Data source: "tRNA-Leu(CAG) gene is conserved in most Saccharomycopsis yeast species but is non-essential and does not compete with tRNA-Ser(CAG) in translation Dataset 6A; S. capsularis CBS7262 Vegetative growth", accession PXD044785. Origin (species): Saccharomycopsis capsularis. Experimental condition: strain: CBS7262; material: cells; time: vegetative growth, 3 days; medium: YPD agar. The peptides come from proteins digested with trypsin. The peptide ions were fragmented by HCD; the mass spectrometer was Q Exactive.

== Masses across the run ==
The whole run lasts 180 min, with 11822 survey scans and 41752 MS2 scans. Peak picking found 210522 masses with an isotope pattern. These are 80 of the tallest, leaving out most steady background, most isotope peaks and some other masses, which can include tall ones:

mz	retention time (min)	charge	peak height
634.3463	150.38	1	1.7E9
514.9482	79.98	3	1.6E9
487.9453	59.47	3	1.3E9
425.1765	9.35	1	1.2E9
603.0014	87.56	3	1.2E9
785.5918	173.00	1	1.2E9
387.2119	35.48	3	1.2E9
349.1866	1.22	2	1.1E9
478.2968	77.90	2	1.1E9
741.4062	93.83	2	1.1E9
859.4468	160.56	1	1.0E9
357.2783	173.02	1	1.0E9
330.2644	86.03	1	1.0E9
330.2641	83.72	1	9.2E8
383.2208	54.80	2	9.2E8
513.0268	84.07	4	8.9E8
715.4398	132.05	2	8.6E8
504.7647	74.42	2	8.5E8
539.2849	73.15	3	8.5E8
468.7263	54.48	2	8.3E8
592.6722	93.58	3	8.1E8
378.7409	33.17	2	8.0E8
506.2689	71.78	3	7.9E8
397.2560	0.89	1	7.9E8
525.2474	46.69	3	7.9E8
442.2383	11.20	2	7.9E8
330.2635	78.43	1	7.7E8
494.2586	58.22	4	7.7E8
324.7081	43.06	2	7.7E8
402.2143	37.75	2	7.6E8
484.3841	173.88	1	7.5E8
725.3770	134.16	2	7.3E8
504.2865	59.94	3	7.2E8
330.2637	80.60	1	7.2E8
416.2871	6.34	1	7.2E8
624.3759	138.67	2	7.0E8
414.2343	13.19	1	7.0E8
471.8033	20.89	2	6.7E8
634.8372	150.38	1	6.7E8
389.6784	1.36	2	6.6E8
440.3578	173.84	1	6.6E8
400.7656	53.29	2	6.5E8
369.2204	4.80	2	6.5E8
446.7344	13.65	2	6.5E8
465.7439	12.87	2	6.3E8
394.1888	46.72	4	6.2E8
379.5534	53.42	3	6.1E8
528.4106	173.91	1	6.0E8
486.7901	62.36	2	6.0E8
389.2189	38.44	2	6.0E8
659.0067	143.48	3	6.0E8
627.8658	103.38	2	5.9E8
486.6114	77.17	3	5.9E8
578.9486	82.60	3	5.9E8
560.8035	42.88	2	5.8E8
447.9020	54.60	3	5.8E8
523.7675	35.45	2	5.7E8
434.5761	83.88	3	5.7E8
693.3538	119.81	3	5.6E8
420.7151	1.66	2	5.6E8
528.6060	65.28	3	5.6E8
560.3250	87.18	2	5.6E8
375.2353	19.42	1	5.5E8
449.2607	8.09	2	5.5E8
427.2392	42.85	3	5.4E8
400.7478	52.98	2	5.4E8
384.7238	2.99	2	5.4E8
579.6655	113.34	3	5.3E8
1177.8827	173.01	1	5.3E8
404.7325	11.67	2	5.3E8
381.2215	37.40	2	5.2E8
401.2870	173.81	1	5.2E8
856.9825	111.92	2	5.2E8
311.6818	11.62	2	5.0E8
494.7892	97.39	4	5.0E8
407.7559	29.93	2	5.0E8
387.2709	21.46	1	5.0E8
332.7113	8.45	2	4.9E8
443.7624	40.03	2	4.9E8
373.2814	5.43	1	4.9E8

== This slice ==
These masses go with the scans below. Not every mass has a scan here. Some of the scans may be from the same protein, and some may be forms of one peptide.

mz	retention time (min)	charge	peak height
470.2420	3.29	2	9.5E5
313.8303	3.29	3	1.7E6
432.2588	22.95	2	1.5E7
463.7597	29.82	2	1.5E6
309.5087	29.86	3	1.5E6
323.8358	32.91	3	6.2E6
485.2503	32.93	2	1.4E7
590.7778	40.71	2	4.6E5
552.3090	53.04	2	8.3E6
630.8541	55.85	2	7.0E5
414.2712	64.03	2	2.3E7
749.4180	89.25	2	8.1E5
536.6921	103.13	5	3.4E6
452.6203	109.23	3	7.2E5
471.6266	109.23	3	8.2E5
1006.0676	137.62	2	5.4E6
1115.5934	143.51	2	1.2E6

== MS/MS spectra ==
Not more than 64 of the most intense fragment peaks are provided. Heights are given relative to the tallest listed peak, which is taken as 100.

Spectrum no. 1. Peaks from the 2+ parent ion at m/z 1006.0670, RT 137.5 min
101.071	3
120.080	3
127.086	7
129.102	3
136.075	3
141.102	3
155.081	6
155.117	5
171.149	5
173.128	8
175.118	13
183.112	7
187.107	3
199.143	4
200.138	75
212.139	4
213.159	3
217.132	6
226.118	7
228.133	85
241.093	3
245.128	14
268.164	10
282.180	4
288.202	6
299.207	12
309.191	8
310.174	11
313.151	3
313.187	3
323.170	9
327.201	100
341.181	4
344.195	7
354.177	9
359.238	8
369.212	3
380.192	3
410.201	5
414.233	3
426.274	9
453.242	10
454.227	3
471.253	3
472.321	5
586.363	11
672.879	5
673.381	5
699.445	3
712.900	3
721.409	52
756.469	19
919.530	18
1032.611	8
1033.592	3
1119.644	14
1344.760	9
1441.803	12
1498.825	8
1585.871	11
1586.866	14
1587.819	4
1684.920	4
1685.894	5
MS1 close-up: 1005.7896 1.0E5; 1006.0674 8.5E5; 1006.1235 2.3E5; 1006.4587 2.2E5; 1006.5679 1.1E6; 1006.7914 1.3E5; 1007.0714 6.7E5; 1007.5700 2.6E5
Annotated peaks: 327.201 = b3, 228.133 = b2, 200.138 = a2, 721.409 = y13^2, 756.469 = y7, 919.530 = y8, 1586.866 = y15 M+1, 1119.644 = y10, 175.118 = y1, 1441.803 = y13, 299.207 = a3, 310.174 = b3-NH3, 1585.871 = y15, 586.363 = y5, 1344.760 = y12, 426.274 = b4, 323.170 = internal PPQ, 1498.825 = y14, 1032.611 = y9, 309.191 = b3-H2O, 359.238 = y3, 127.086 = internal GP-CO, 226.118 = internal PQ, 288.202 = y2, 155.081 = internal GP, 673.381 = y12^2 M+1, 410.201 = internal PPQS, 472.321 = y4, 171.149 = internal VV-CO, 672.879 = y12^2, 199.143 = internal VV, 1684.920 = y16, 341.181 = internal VSGP, 712.900 = y13-NH3^2, 136.075 = immonium Y, 213.159 = internal LV, 699.445 = y6, 380.192 = internal GPPQ, 313.151 = internal PQS, 101.071 = immonium Q, 187.107 = internal VS
Suggested sequence: NLVVSGPPQSLYGLNLALR
How sure: 99%

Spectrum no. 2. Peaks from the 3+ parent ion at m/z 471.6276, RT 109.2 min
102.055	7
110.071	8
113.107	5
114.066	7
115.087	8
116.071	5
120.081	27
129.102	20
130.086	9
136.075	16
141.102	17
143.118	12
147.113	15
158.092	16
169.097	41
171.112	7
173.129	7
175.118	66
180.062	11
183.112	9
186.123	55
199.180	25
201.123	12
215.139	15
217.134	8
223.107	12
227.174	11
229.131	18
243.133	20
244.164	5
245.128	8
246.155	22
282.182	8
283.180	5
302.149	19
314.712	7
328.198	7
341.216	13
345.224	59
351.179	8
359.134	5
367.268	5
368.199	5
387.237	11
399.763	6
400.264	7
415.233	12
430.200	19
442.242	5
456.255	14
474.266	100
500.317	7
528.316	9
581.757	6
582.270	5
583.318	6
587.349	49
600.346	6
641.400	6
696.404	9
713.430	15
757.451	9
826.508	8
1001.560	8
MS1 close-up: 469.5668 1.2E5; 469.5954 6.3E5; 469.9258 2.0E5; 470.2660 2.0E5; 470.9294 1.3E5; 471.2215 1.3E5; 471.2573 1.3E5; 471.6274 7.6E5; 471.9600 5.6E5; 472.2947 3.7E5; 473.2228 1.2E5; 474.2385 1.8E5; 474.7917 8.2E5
Annotated peaks: 474.266 = y4, 175.118 = y1, 345.224 = y3, 587.349 = y5, 120.081 = immonium F, 199.180 = a2, 246.155 = y2, 243.133 = internal LE, 302.149 = internal PFG, 229.131 = y2-NH3, 158.092 = y1-NH3, 713.430 = b6, 215.139 = internal LE-CO, 456.255 = y4-H2O, 143.118 = internal GI-CO, 415.233 = internal PFGI, 227.174 = b2, 528.316 = internal PFGIL, 696.404 = b6-NH3, 757.451 = y7, 245.128 = internal PF, 217.134 = internal PF-CO, 826.508 = b7, 102.055 = immonium E, 328.198 = y3-NH3, 171.112 = internal GI
Suggested sequence: LIK[+57.0215]PFGILEVAR
How sure: 70%

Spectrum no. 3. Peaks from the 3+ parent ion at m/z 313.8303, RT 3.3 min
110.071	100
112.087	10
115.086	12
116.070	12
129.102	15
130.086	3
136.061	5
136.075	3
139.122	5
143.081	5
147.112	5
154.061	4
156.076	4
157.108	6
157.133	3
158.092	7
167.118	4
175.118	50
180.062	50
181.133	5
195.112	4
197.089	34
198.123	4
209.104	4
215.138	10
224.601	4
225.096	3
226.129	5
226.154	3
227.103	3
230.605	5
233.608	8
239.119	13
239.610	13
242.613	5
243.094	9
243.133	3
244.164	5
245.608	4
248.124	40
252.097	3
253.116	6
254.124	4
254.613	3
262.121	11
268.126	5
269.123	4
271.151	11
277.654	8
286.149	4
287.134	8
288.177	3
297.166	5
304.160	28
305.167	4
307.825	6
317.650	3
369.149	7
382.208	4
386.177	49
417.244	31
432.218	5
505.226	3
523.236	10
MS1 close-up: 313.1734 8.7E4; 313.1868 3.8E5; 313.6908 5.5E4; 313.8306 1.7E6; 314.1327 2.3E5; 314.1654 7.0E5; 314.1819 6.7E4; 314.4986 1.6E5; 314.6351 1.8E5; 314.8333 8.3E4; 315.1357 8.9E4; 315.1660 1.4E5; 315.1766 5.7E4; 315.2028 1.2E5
Annotated peaks: 110.071 = immonium H, 175.118 = y1, 386.177 = b3, 417.244 = y3, 304.160 = y2, 271.151 = b2, 262.121 = b4^2, 112.087 = immonium R-NH3, 523.236 = b4, 215.138 = internal LE-CO, 277.654 = y4^2, 287.134 = y2-NH3, 369.149 = b3-NH3, 158.092 = y1-NH3, 253.116 = b4-H2O^2, 157.108 = y1-H2O, 307.825 = precursor-H2O^3, 286.149 = y2-H2O, 254.124 = b2-NH3, 243.133 = internal LE, 505.226 = b4-H2O
Suggested sequence: RNDHLER
How sure: 99%

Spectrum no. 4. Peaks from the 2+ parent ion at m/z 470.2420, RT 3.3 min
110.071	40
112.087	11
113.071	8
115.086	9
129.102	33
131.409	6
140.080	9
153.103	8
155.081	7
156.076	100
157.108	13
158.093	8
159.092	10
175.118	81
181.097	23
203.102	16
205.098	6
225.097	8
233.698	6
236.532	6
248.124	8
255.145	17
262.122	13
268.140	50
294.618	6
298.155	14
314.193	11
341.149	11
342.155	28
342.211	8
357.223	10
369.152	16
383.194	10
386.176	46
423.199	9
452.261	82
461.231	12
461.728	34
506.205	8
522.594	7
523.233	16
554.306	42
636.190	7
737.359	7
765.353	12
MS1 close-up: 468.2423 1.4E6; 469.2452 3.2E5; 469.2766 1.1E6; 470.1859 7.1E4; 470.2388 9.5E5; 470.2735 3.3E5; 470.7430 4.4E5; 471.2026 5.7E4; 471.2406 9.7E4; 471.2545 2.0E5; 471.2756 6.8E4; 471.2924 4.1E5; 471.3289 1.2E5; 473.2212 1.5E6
Same neutral mass as scan 3, in a different charge state and at about the same time. The peaks in common include that scan's b3, b4, b4^2 and y1.
Annotated peaks: 175.118 = y1, 386.176 = b3, 554.306 = y4, 110.071 = immonium H, 461.728 = precursor-NH3^2, 523.233 = b4, 369.152 = b3-NH3, 262.122 = b4^2, 157.108 = y1-H2O, 461.231 = precursor-H2O^2, 765.353 = b6, 112.087 = immonium R-NH3, 158.093 = y1-NH3, 506.205 = b4-NH3
Suggested sequence: RNDHLER
How sure: 60%

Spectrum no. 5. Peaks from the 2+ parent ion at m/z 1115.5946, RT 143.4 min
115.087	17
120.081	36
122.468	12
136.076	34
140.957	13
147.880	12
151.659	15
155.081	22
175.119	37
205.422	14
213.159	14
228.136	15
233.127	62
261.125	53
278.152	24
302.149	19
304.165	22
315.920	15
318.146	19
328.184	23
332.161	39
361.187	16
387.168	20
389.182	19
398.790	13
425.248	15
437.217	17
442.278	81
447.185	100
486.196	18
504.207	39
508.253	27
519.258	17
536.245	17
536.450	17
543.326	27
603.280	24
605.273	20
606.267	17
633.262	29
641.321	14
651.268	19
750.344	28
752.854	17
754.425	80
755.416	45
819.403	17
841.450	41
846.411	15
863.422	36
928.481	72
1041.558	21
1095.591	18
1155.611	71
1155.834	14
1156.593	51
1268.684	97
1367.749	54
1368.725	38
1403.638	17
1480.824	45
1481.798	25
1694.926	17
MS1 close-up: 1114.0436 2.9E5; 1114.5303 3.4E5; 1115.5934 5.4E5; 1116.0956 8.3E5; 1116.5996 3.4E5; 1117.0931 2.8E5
Annotated peaks: no ion series assigned
Suggested sequence: unknown

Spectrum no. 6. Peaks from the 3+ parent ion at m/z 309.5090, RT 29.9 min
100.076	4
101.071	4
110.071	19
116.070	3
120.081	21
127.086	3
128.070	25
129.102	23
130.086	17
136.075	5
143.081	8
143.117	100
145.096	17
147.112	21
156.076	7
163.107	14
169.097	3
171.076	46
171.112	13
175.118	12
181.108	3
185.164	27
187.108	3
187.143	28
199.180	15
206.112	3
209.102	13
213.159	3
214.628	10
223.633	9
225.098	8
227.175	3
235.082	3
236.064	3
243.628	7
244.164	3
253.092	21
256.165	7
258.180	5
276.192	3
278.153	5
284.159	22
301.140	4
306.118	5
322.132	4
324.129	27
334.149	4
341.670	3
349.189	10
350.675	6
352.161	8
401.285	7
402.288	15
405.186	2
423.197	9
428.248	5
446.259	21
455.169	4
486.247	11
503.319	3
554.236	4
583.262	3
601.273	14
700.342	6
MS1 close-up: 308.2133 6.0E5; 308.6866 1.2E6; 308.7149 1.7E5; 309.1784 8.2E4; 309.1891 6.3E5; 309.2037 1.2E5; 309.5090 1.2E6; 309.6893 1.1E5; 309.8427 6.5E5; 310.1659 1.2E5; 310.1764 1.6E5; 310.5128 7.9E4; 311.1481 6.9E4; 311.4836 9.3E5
Annotated peaks: 129.102 = y1-H2O, 147.112 = y1, 110.071 = immonium H, 130.086 = y1-NH3, 199.180 = a2, 601.273 = y5, 486.247 = y4, 349.189 = y3, 243.628 = y4^2, 700.342 = y6, 350.675 = y6^2, 278.153 = y2, 301.140 = y5^2, 227.175 = b2, 583.262 = y5-H2O, 341.670 = y6-H2O^2
Suggested sequence: ILVDHAMK
How sure: 99%

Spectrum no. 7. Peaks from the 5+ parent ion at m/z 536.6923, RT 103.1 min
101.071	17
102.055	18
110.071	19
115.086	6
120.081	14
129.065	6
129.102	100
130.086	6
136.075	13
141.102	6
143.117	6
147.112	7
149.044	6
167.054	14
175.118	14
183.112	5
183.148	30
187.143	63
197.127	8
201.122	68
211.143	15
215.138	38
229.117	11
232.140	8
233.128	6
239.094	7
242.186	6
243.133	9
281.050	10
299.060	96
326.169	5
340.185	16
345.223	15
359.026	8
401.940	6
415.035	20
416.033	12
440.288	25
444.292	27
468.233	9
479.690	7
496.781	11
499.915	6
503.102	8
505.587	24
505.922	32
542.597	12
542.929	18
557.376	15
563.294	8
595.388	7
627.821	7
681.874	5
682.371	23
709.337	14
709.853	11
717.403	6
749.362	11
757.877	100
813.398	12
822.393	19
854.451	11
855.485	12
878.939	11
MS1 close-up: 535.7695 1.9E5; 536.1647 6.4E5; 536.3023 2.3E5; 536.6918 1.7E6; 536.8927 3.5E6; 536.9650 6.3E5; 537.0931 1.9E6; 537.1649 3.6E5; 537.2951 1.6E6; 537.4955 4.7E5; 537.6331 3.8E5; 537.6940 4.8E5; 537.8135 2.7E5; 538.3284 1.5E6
Annotated peaks: 757.877 = y12^2, 505.922 = y12^3 M+1, 444.292 = y4, 505.587 = y12^3, 682.371 = internal PLEQLT, 110.071 = immonium H, 822.393 = y13^2, 102.055 = immonium E, 101.071 = immonium Q, 340.185 = internal PLE, 345.223 = y3, 557.376 = y5, 175.118 = y1, 136.075 = immonium Y, 813.398 = y13-H2O^2, 749.362 = y12-NH3^2, 878.939 = y14^2, 563.294 = y9^2, 232.140 = y2, 627.821 = y10^2, 717.403 = y6, 242.186 = b2
Suggested sequence: IKPLEQLTLEPYERDHC[+57.0215]IVIGR
How sure: 99%

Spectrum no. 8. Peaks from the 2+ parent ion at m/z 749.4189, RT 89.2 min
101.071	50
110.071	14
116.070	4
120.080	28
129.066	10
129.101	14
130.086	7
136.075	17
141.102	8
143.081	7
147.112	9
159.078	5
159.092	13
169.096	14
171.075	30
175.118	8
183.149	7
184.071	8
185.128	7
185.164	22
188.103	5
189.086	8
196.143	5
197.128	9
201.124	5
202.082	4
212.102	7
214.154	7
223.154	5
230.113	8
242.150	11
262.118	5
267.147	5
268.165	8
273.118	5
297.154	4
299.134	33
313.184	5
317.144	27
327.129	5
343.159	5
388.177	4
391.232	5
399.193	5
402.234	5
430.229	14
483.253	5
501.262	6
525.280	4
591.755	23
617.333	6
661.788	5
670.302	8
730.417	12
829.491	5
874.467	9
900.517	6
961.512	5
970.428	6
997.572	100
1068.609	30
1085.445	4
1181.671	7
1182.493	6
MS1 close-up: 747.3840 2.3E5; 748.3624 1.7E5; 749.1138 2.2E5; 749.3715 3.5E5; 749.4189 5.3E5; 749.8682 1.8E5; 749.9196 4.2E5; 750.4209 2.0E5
Annotated peaks: 997.572 = y9, 101.071 = immonium Q, 299.134 = b3-H2O, 171.075 = b2-H2O, 1068.609 = y10, 317.144 = b3, 430.229 = b4, 730.417 = y6, 175.118 = y1, 189.086 = b2, 268.165 = internal PAV, 900.517 = y8, 501.262 = b5, 617.333 = y5, 402.234 = a4, 483.253 = b5-H2O, 829.491 = y7, 313.184 = internal QIA
Suggested sequence: STQIAPAVLNSIQR
How sure: 99%

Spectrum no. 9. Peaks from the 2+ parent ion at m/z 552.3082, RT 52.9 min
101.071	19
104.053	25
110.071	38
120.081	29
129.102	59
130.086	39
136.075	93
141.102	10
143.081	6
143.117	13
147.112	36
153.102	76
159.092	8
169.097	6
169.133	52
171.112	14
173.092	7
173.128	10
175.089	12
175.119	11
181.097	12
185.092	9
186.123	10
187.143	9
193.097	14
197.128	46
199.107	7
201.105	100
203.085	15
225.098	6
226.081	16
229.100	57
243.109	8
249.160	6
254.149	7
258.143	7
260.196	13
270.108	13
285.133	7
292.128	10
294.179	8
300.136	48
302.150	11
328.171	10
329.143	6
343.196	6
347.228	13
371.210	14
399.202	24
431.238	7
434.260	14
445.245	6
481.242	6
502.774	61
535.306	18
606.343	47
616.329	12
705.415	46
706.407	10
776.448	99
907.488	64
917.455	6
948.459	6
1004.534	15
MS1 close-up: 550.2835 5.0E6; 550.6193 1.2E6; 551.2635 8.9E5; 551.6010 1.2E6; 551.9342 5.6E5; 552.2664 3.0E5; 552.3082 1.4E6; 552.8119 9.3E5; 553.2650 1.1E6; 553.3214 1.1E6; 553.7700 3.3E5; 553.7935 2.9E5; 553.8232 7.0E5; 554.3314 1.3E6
Annotated peaks: 201.105 = internal PM-CO, 776.448 = y8, 907.488 = y9, 502.774 = y10^2, 129.102 = y1-H2O, 229.100 = internal PM, 169.133 = a2, 300.136 = internal PMA, 606.343 = y6, 705.415 = y7, 197.128 = b2, 130.086 = y1-NH3, 147.112 = y1, 104.053 = immonium M, 399.202 = b4, 535.306 = y5, 1004.534 = y10, 203.085 = internal MA, 171.112 = internal AV, 371.210 = a4, 434.260 = y4, 260.196 = y2, 143.117 = internal AV-CO, 347.228 = y3, 175.089 = internal MA-CO, 302.150 = internal MAV, 328.171 = b3, 173.092 = internal AT, 445.245 = y9-H2O^2, 343.196 = internal AVAT
Suggested sequence: VPMAVATSSIK
How sure: 99%

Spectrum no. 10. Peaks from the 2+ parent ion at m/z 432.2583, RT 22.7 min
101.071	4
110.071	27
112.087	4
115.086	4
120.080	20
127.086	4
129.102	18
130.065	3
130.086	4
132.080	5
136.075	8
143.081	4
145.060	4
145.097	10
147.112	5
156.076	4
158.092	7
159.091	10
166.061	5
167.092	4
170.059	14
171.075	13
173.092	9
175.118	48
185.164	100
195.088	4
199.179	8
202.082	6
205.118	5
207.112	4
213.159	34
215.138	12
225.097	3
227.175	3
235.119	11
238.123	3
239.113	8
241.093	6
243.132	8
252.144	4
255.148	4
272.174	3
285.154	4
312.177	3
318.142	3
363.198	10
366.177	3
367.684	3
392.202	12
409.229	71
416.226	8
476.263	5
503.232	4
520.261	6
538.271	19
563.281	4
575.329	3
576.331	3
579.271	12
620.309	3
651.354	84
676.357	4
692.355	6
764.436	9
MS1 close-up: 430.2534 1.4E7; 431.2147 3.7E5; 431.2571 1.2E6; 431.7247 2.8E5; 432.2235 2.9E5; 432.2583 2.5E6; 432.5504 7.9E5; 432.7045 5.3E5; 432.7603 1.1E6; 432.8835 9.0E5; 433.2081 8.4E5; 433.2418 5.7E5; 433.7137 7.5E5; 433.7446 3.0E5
Annotated peaks: 185.164 = a2, 651.354 = y5, 409.229 = y3, 175.118 = y1, 213.159 = b2, 110.071 = immonium H, 538.271 = y4, 392.202 = y3-NH3, 215.138 = internal IE-CO, 235.119 = internal PH, 764.436 = y6, 199.179 = internal II-CO, 243.132 = internal IE, 158.092 = y1-NH3, 520.261 = y4-H2O, 112.087 = immonium R-NH3, 227.175 = internal II, 312.177 = y2
Suggested sequence: VIIEPHR
How sure: 99%

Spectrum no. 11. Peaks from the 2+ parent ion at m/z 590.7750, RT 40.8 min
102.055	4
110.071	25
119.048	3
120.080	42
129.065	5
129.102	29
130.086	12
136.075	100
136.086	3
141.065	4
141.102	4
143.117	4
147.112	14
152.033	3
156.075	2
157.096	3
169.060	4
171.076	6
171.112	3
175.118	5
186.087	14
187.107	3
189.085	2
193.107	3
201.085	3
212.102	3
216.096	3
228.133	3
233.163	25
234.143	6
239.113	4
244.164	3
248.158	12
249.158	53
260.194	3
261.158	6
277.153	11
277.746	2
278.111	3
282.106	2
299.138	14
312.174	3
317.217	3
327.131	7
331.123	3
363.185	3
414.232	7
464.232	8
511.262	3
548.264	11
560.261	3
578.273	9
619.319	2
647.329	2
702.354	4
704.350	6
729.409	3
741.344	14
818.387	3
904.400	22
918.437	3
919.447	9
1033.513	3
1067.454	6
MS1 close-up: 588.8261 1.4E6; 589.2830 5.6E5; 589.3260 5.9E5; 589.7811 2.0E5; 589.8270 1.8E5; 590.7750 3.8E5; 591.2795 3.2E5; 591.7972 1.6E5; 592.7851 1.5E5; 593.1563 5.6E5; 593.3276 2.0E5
Annotated peaks: 136.075 = immonium Y, 249.158 = a2, 129.102 = y1-H2O, 904.400 = y7, 299.138 = internal YY-CO, 147.112 = y1, 741.344 = y6, 130.086 = y1-NH3, 248.158 = y2, 277.153 = b2, 578.273 = y5, 464.232 = y4, 327.131 = internal YY, 1067.454 = y8, 102.055 = immonium E, 331.123 = internal NSE, 278.111 = internal YN, 560.261 = y5-H2O
Suggested sequence: IYYYNSETK
How sure: 90%

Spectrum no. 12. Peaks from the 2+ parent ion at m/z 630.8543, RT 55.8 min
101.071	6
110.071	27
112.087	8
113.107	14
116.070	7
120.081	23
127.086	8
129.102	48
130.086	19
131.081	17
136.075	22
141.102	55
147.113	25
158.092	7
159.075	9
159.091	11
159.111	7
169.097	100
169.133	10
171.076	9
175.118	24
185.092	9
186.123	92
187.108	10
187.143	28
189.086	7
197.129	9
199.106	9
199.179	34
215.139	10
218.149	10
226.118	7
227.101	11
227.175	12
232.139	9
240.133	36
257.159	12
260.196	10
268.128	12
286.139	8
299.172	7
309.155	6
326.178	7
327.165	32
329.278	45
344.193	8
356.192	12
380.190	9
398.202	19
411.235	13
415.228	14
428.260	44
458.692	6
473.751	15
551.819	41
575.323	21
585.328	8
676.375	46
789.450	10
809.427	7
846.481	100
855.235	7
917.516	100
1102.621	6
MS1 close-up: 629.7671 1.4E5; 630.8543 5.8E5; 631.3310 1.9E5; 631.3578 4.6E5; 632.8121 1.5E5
Annotated peaks: 917.516 = y9, 846.481 = y8, 676.375 = y6, 428.260 = y4, 551.819 = y10^2, 327.165 = b3-NH3, 187.143 = internal LT-CO, 175.118 = y1, 120.081 = immonium F, 575.323 = y5, 398.202 = b4-NH3, 131.081 = a2, 415.228 = b4, 411.235 = y4-NH3, 257.159 = internal AK[+57.0215], 789.450 = y7, 169.133 = internal PV-CO, 215.139 = internal LT, 197.129 = internal PV, 232.139 = y2, 159.075 = b2, 344.193 = b3, 112.087 = immonium R-NH3, 585.328 = b6, 158.092 = y1-NH3, 326.178 = b3-H2O, 1102.621 = y10
Suggested sequence: SAK[+57.0215]AGLTFPVGR
How sure: 90%

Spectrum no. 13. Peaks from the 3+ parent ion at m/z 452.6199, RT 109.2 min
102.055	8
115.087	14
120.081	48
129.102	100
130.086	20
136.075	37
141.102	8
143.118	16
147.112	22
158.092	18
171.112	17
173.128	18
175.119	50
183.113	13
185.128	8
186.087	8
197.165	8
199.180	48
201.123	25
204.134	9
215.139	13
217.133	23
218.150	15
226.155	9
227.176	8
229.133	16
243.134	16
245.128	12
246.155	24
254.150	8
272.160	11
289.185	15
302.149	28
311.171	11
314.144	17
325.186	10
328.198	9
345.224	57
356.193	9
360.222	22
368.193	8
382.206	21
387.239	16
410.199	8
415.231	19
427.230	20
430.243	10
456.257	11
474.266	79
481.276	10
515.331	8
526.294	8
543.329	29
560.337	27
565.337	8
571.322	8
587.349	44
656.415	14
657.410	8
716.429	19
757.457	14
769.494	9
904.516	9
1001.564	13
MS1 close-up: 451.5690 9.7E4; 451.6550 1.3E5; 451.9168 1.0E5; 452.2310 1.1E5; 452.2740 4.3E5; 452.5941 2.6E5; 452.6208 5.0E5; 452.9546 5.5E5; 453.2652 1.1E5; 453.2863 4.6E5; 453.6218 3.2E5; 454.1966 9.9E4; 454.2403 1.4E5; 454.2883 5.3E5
Annotated peaks: 474.266 = y4, 345.224 = y3, 175.119 = y1, 120.081 = immonium F, 199.180 = a2, 587.349 = y5, 302.149 = internal PFG, 246.155 = y2, 415.231 = internal PFGI, 158.092 = y1-NH3, 229.133 = y2-NH3, 218.150 = b4-NH3^2, 656.415 = b6, 757.457 = y7, 1001.564 = y9, 456.257 = y4-H2O, 430.243 = internal KPFG, 904.516 = y8, 328.198 = y3-NH3, 769.494 = b7, 227.176 = b2, 102.055 = immonium E, 565.337 = y10^2
Suggested sequence: LIKPFGILEVAR
How sure: 99%

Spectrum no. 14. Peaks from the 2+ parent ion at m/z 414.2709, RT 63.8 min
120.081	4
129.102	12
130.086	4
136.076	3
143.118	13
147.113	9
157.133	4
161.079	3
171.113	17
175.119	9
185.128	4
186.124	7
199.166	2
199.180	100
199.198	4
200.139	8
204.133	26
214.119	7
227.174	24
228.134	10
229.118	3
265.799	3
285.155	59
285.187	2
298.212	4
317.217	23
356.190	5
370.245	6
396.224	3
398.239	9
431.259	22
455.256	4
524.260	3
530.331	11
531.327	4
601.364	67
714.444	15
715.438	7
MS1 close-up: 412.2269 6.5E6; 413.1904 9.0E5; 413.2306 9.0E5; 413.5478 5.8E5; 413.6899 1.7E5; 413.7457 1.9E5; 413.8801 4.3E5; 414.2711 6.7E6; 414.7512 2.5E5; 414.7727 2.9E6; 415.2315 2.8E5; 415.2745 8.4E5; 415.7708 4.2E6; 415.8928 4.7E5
Annotated peaks: 199.180 = a2, 601.364 = y6, 285.155 = internal AVN, 204.133 = y2, 227.174 = b2, 317.217 = y3, 431.259 = y4, 171.113 = internal AV, 714.444 = y7, 143.118 = internal AV-CO, 129.102 = y1-H2O, 530.331 = y5, 228.134 = internal NL, 147.113 = y1, 398.239 = internal LAVN, 200.139 = internal NL-CO, 186.124 = y2-H2O, 214.119 = internal VN, 130.086 = y1-NH3, 185.128 = internal LA, 157.133 = internal LA-CO, 298.212 = b3
Suggested sequence: ILAVNLGK
How sure: 99%

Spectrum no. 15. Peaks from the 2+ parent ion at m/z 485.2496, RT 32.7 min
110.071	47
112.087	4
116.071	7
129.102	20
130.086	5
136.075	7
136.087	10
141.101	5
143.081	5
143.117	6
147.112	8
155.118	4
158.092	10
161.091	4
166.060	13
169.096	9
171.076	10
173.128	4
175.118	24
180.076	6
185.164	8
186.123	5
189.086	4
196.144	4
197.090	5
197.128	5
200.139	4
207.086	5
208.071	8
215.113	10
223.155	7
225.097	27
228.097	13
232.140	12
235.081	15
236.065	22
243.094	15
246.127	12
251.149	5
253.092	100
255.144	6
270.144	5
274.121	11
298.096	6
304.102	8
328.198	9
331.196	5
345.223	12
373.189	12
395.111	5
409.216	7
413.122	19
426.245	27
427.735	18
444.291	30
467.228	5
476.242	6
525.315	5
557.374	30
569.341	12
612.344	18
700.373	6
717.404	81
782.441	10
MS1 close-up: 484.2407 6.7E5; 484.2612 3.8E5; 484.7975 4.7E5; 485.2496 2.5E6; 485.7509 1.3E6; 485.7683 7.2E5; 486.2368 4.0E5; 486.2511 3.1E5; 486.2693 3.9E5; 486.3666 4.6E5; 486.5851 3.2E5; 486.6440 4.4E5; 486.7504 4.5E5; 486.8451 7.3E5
Compared with scan 7, this peptide measures about 1709.94 Da lighter. Shared peaks include that scan's y1, y2, y3, y4, y5 and y6.
Annotated peaks: 253.092 = b2, 717.404 = y6, 110.071 = immonium H, 444.291 = y4, 557.374 = y5, 225.097 = a2, 175.118 = y1, 413.122 = b3, 427.735 = y7^2, 235.081 = b2-H2O, 232.140 = y2, 246.127 = internal C[+57.0215]I-CO, 373.189 = internal C[+57.0215]IV, 345.223 = y3, 274.121 = internal C[+57.0215]I, 158.092 = y1-NH3, 215.113 = y2-NH3, 328.198 = y3-NH3, 298.096 = internal HC[+57.0215], 476.242 = precursor-H2O^2, 700.373 = y6-NH3, 395.111 = b3-H2O, 112.087 = immonium R-NH3
Suggested sequence: DHC[+57.0215]IVIGR
How sure: 99%

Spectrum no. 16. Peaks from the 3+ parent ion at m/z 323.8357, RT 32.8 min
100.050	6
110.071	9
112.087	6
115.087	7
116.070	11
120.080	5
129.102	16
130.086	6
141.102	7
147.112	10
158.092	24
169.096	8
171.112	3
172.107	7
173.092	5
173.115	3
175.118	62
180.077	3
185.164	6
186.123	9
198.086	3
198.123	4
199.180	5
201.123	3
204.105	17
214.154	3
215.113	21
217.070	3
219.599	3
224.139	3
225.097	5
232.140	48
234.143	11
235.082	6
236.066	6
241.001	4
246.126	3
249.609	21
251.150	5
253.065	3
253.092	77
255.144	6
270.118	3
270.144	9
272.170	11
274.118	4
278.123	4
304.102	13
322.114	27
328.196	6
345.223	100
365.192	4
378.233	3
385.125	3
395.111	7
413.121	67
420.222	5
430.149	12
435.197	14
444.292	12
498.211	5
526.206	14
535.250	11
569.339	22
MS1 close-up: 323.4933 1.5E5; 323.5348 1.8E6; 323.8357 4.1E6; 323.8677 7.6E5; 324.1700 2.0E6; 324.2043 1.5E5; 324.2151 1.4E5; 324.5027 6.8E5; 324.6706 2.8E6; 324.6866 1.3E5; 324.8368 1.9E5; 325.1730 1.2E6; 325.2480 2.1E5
The same neutral mass as scan 15, in a different charge state and at about the same time. Shared peaks include scan 15's b2, b3, y1, y2, y3 and y4.
Annotated peaks: 345.223 = y3, 253.092 = b2, 413.121 = b3, 175.118 = y1, 232.140 = y2, 158.092 = y1-NH3, 215.113 = y2-NH3, 526.206 = b4, 444.292 = y4, 110.071 = immonium H, 395.111 = b3-H2O, 328.196 = y3-NH3, 112.087 = immonium R-NH3, 235.082 = b2-H2O, 225.097 = a2, 498.211 = a4, 274.118 = internal C[+57.0215]I, 171.112 = internal IG, 385.125 = a3, 246.126 = internal C[+57.0215]I-CO, 173.115 = y3^2
Suggested sequence: DHC[+57.0215]IVIGR
How sure: 99%

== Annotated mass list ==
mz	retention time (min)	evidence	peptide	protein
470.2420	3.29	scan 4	RNDHLER (uncertain)	Translation initiation factor eIF3 core subunit A (A0AAV5QSH3), if the peptide is right
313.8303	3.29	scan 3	RNDHLER	Translation initiation factor eIF3 core subunit A (A0AAV5QSH3)
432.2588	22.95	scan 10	VIIEPHR	rRNA 2'-O-methyltransferase fibrillarin (A0AAV5QIP0)
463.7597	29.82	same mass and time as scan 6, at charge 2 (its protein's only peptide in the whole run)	ILVDHAMK	Type 2C protein phosphatase (A0AAV5QQ40) (rests on one peptide)
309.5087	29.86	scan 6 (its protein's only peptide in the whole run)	ILVDHAMK	Type 2C protein phosphatase (A0AAV5QQ40) (rests on one peptide)
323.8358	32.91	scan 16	DHC[+57.0215]IVIGR	rRNA 2'-O-methyltransferase fibrillarin (A0AAV5QIP0)
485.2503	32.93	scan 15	DHC[+57.0215]IVIGR	rRNA 2'-O-methyltransferase fibrillarin (A0AAV5QIP0)
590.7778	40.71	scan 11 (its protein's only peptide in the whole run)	IYYYNSETK	Prp40 protein (A0AAV5QUU7) (rests on one peptide)
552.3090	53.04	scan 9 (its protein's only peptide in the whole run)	VPMAVATSSIK	Hydrolase (A0AAV5QHZ6) (rests on one peptide)
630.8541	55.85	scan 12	SAK[+57.0215]AGLTFPVGR	Histone H2A (A0AAV5QVS3)
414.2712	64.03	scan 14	ILAVNLGK	Dihydroorotate dehydrogenase (quinone), mitochondrial (A0AAV5QNY5)
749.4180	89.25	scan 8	STQIAPAVLNSIQR	Mrn1 protein (A0AAV5QTA2)
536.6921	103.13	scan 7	IKPLEQLTLEPYERDHC[+57.0215]IVIGR	rRNA 2'-O-methyltransferase fibrillarin (A0AAV5QIP0)
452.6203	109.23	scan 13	LIKPFGILEVAR	Acetolactate synthase regulatory subunit (A0AAV5QLK4)
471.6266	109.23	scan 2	LIK[+57.0215]PFGILEVAR (uncertain)	Acetolactate synthase regulatory subunit (A0AAV5QLK4), if the peptide is right
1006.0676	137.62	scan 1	NLVVSGPPQSLYGLNLALR	Fatty acid synthase subunit beta (A0AAV5QXV4)
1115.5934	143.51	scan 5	unlabelled	-

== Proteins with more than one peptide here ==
- Scans 7, 10, 15 and 16: 3 peptides of rRNA 2'-O-methyltransferase fibrillarin (DASC09_015990, A0AAV5QIP0, Saccharomycopsis crataegensis). These scans cover residues 83-89 and 295-316 of its 323 residues.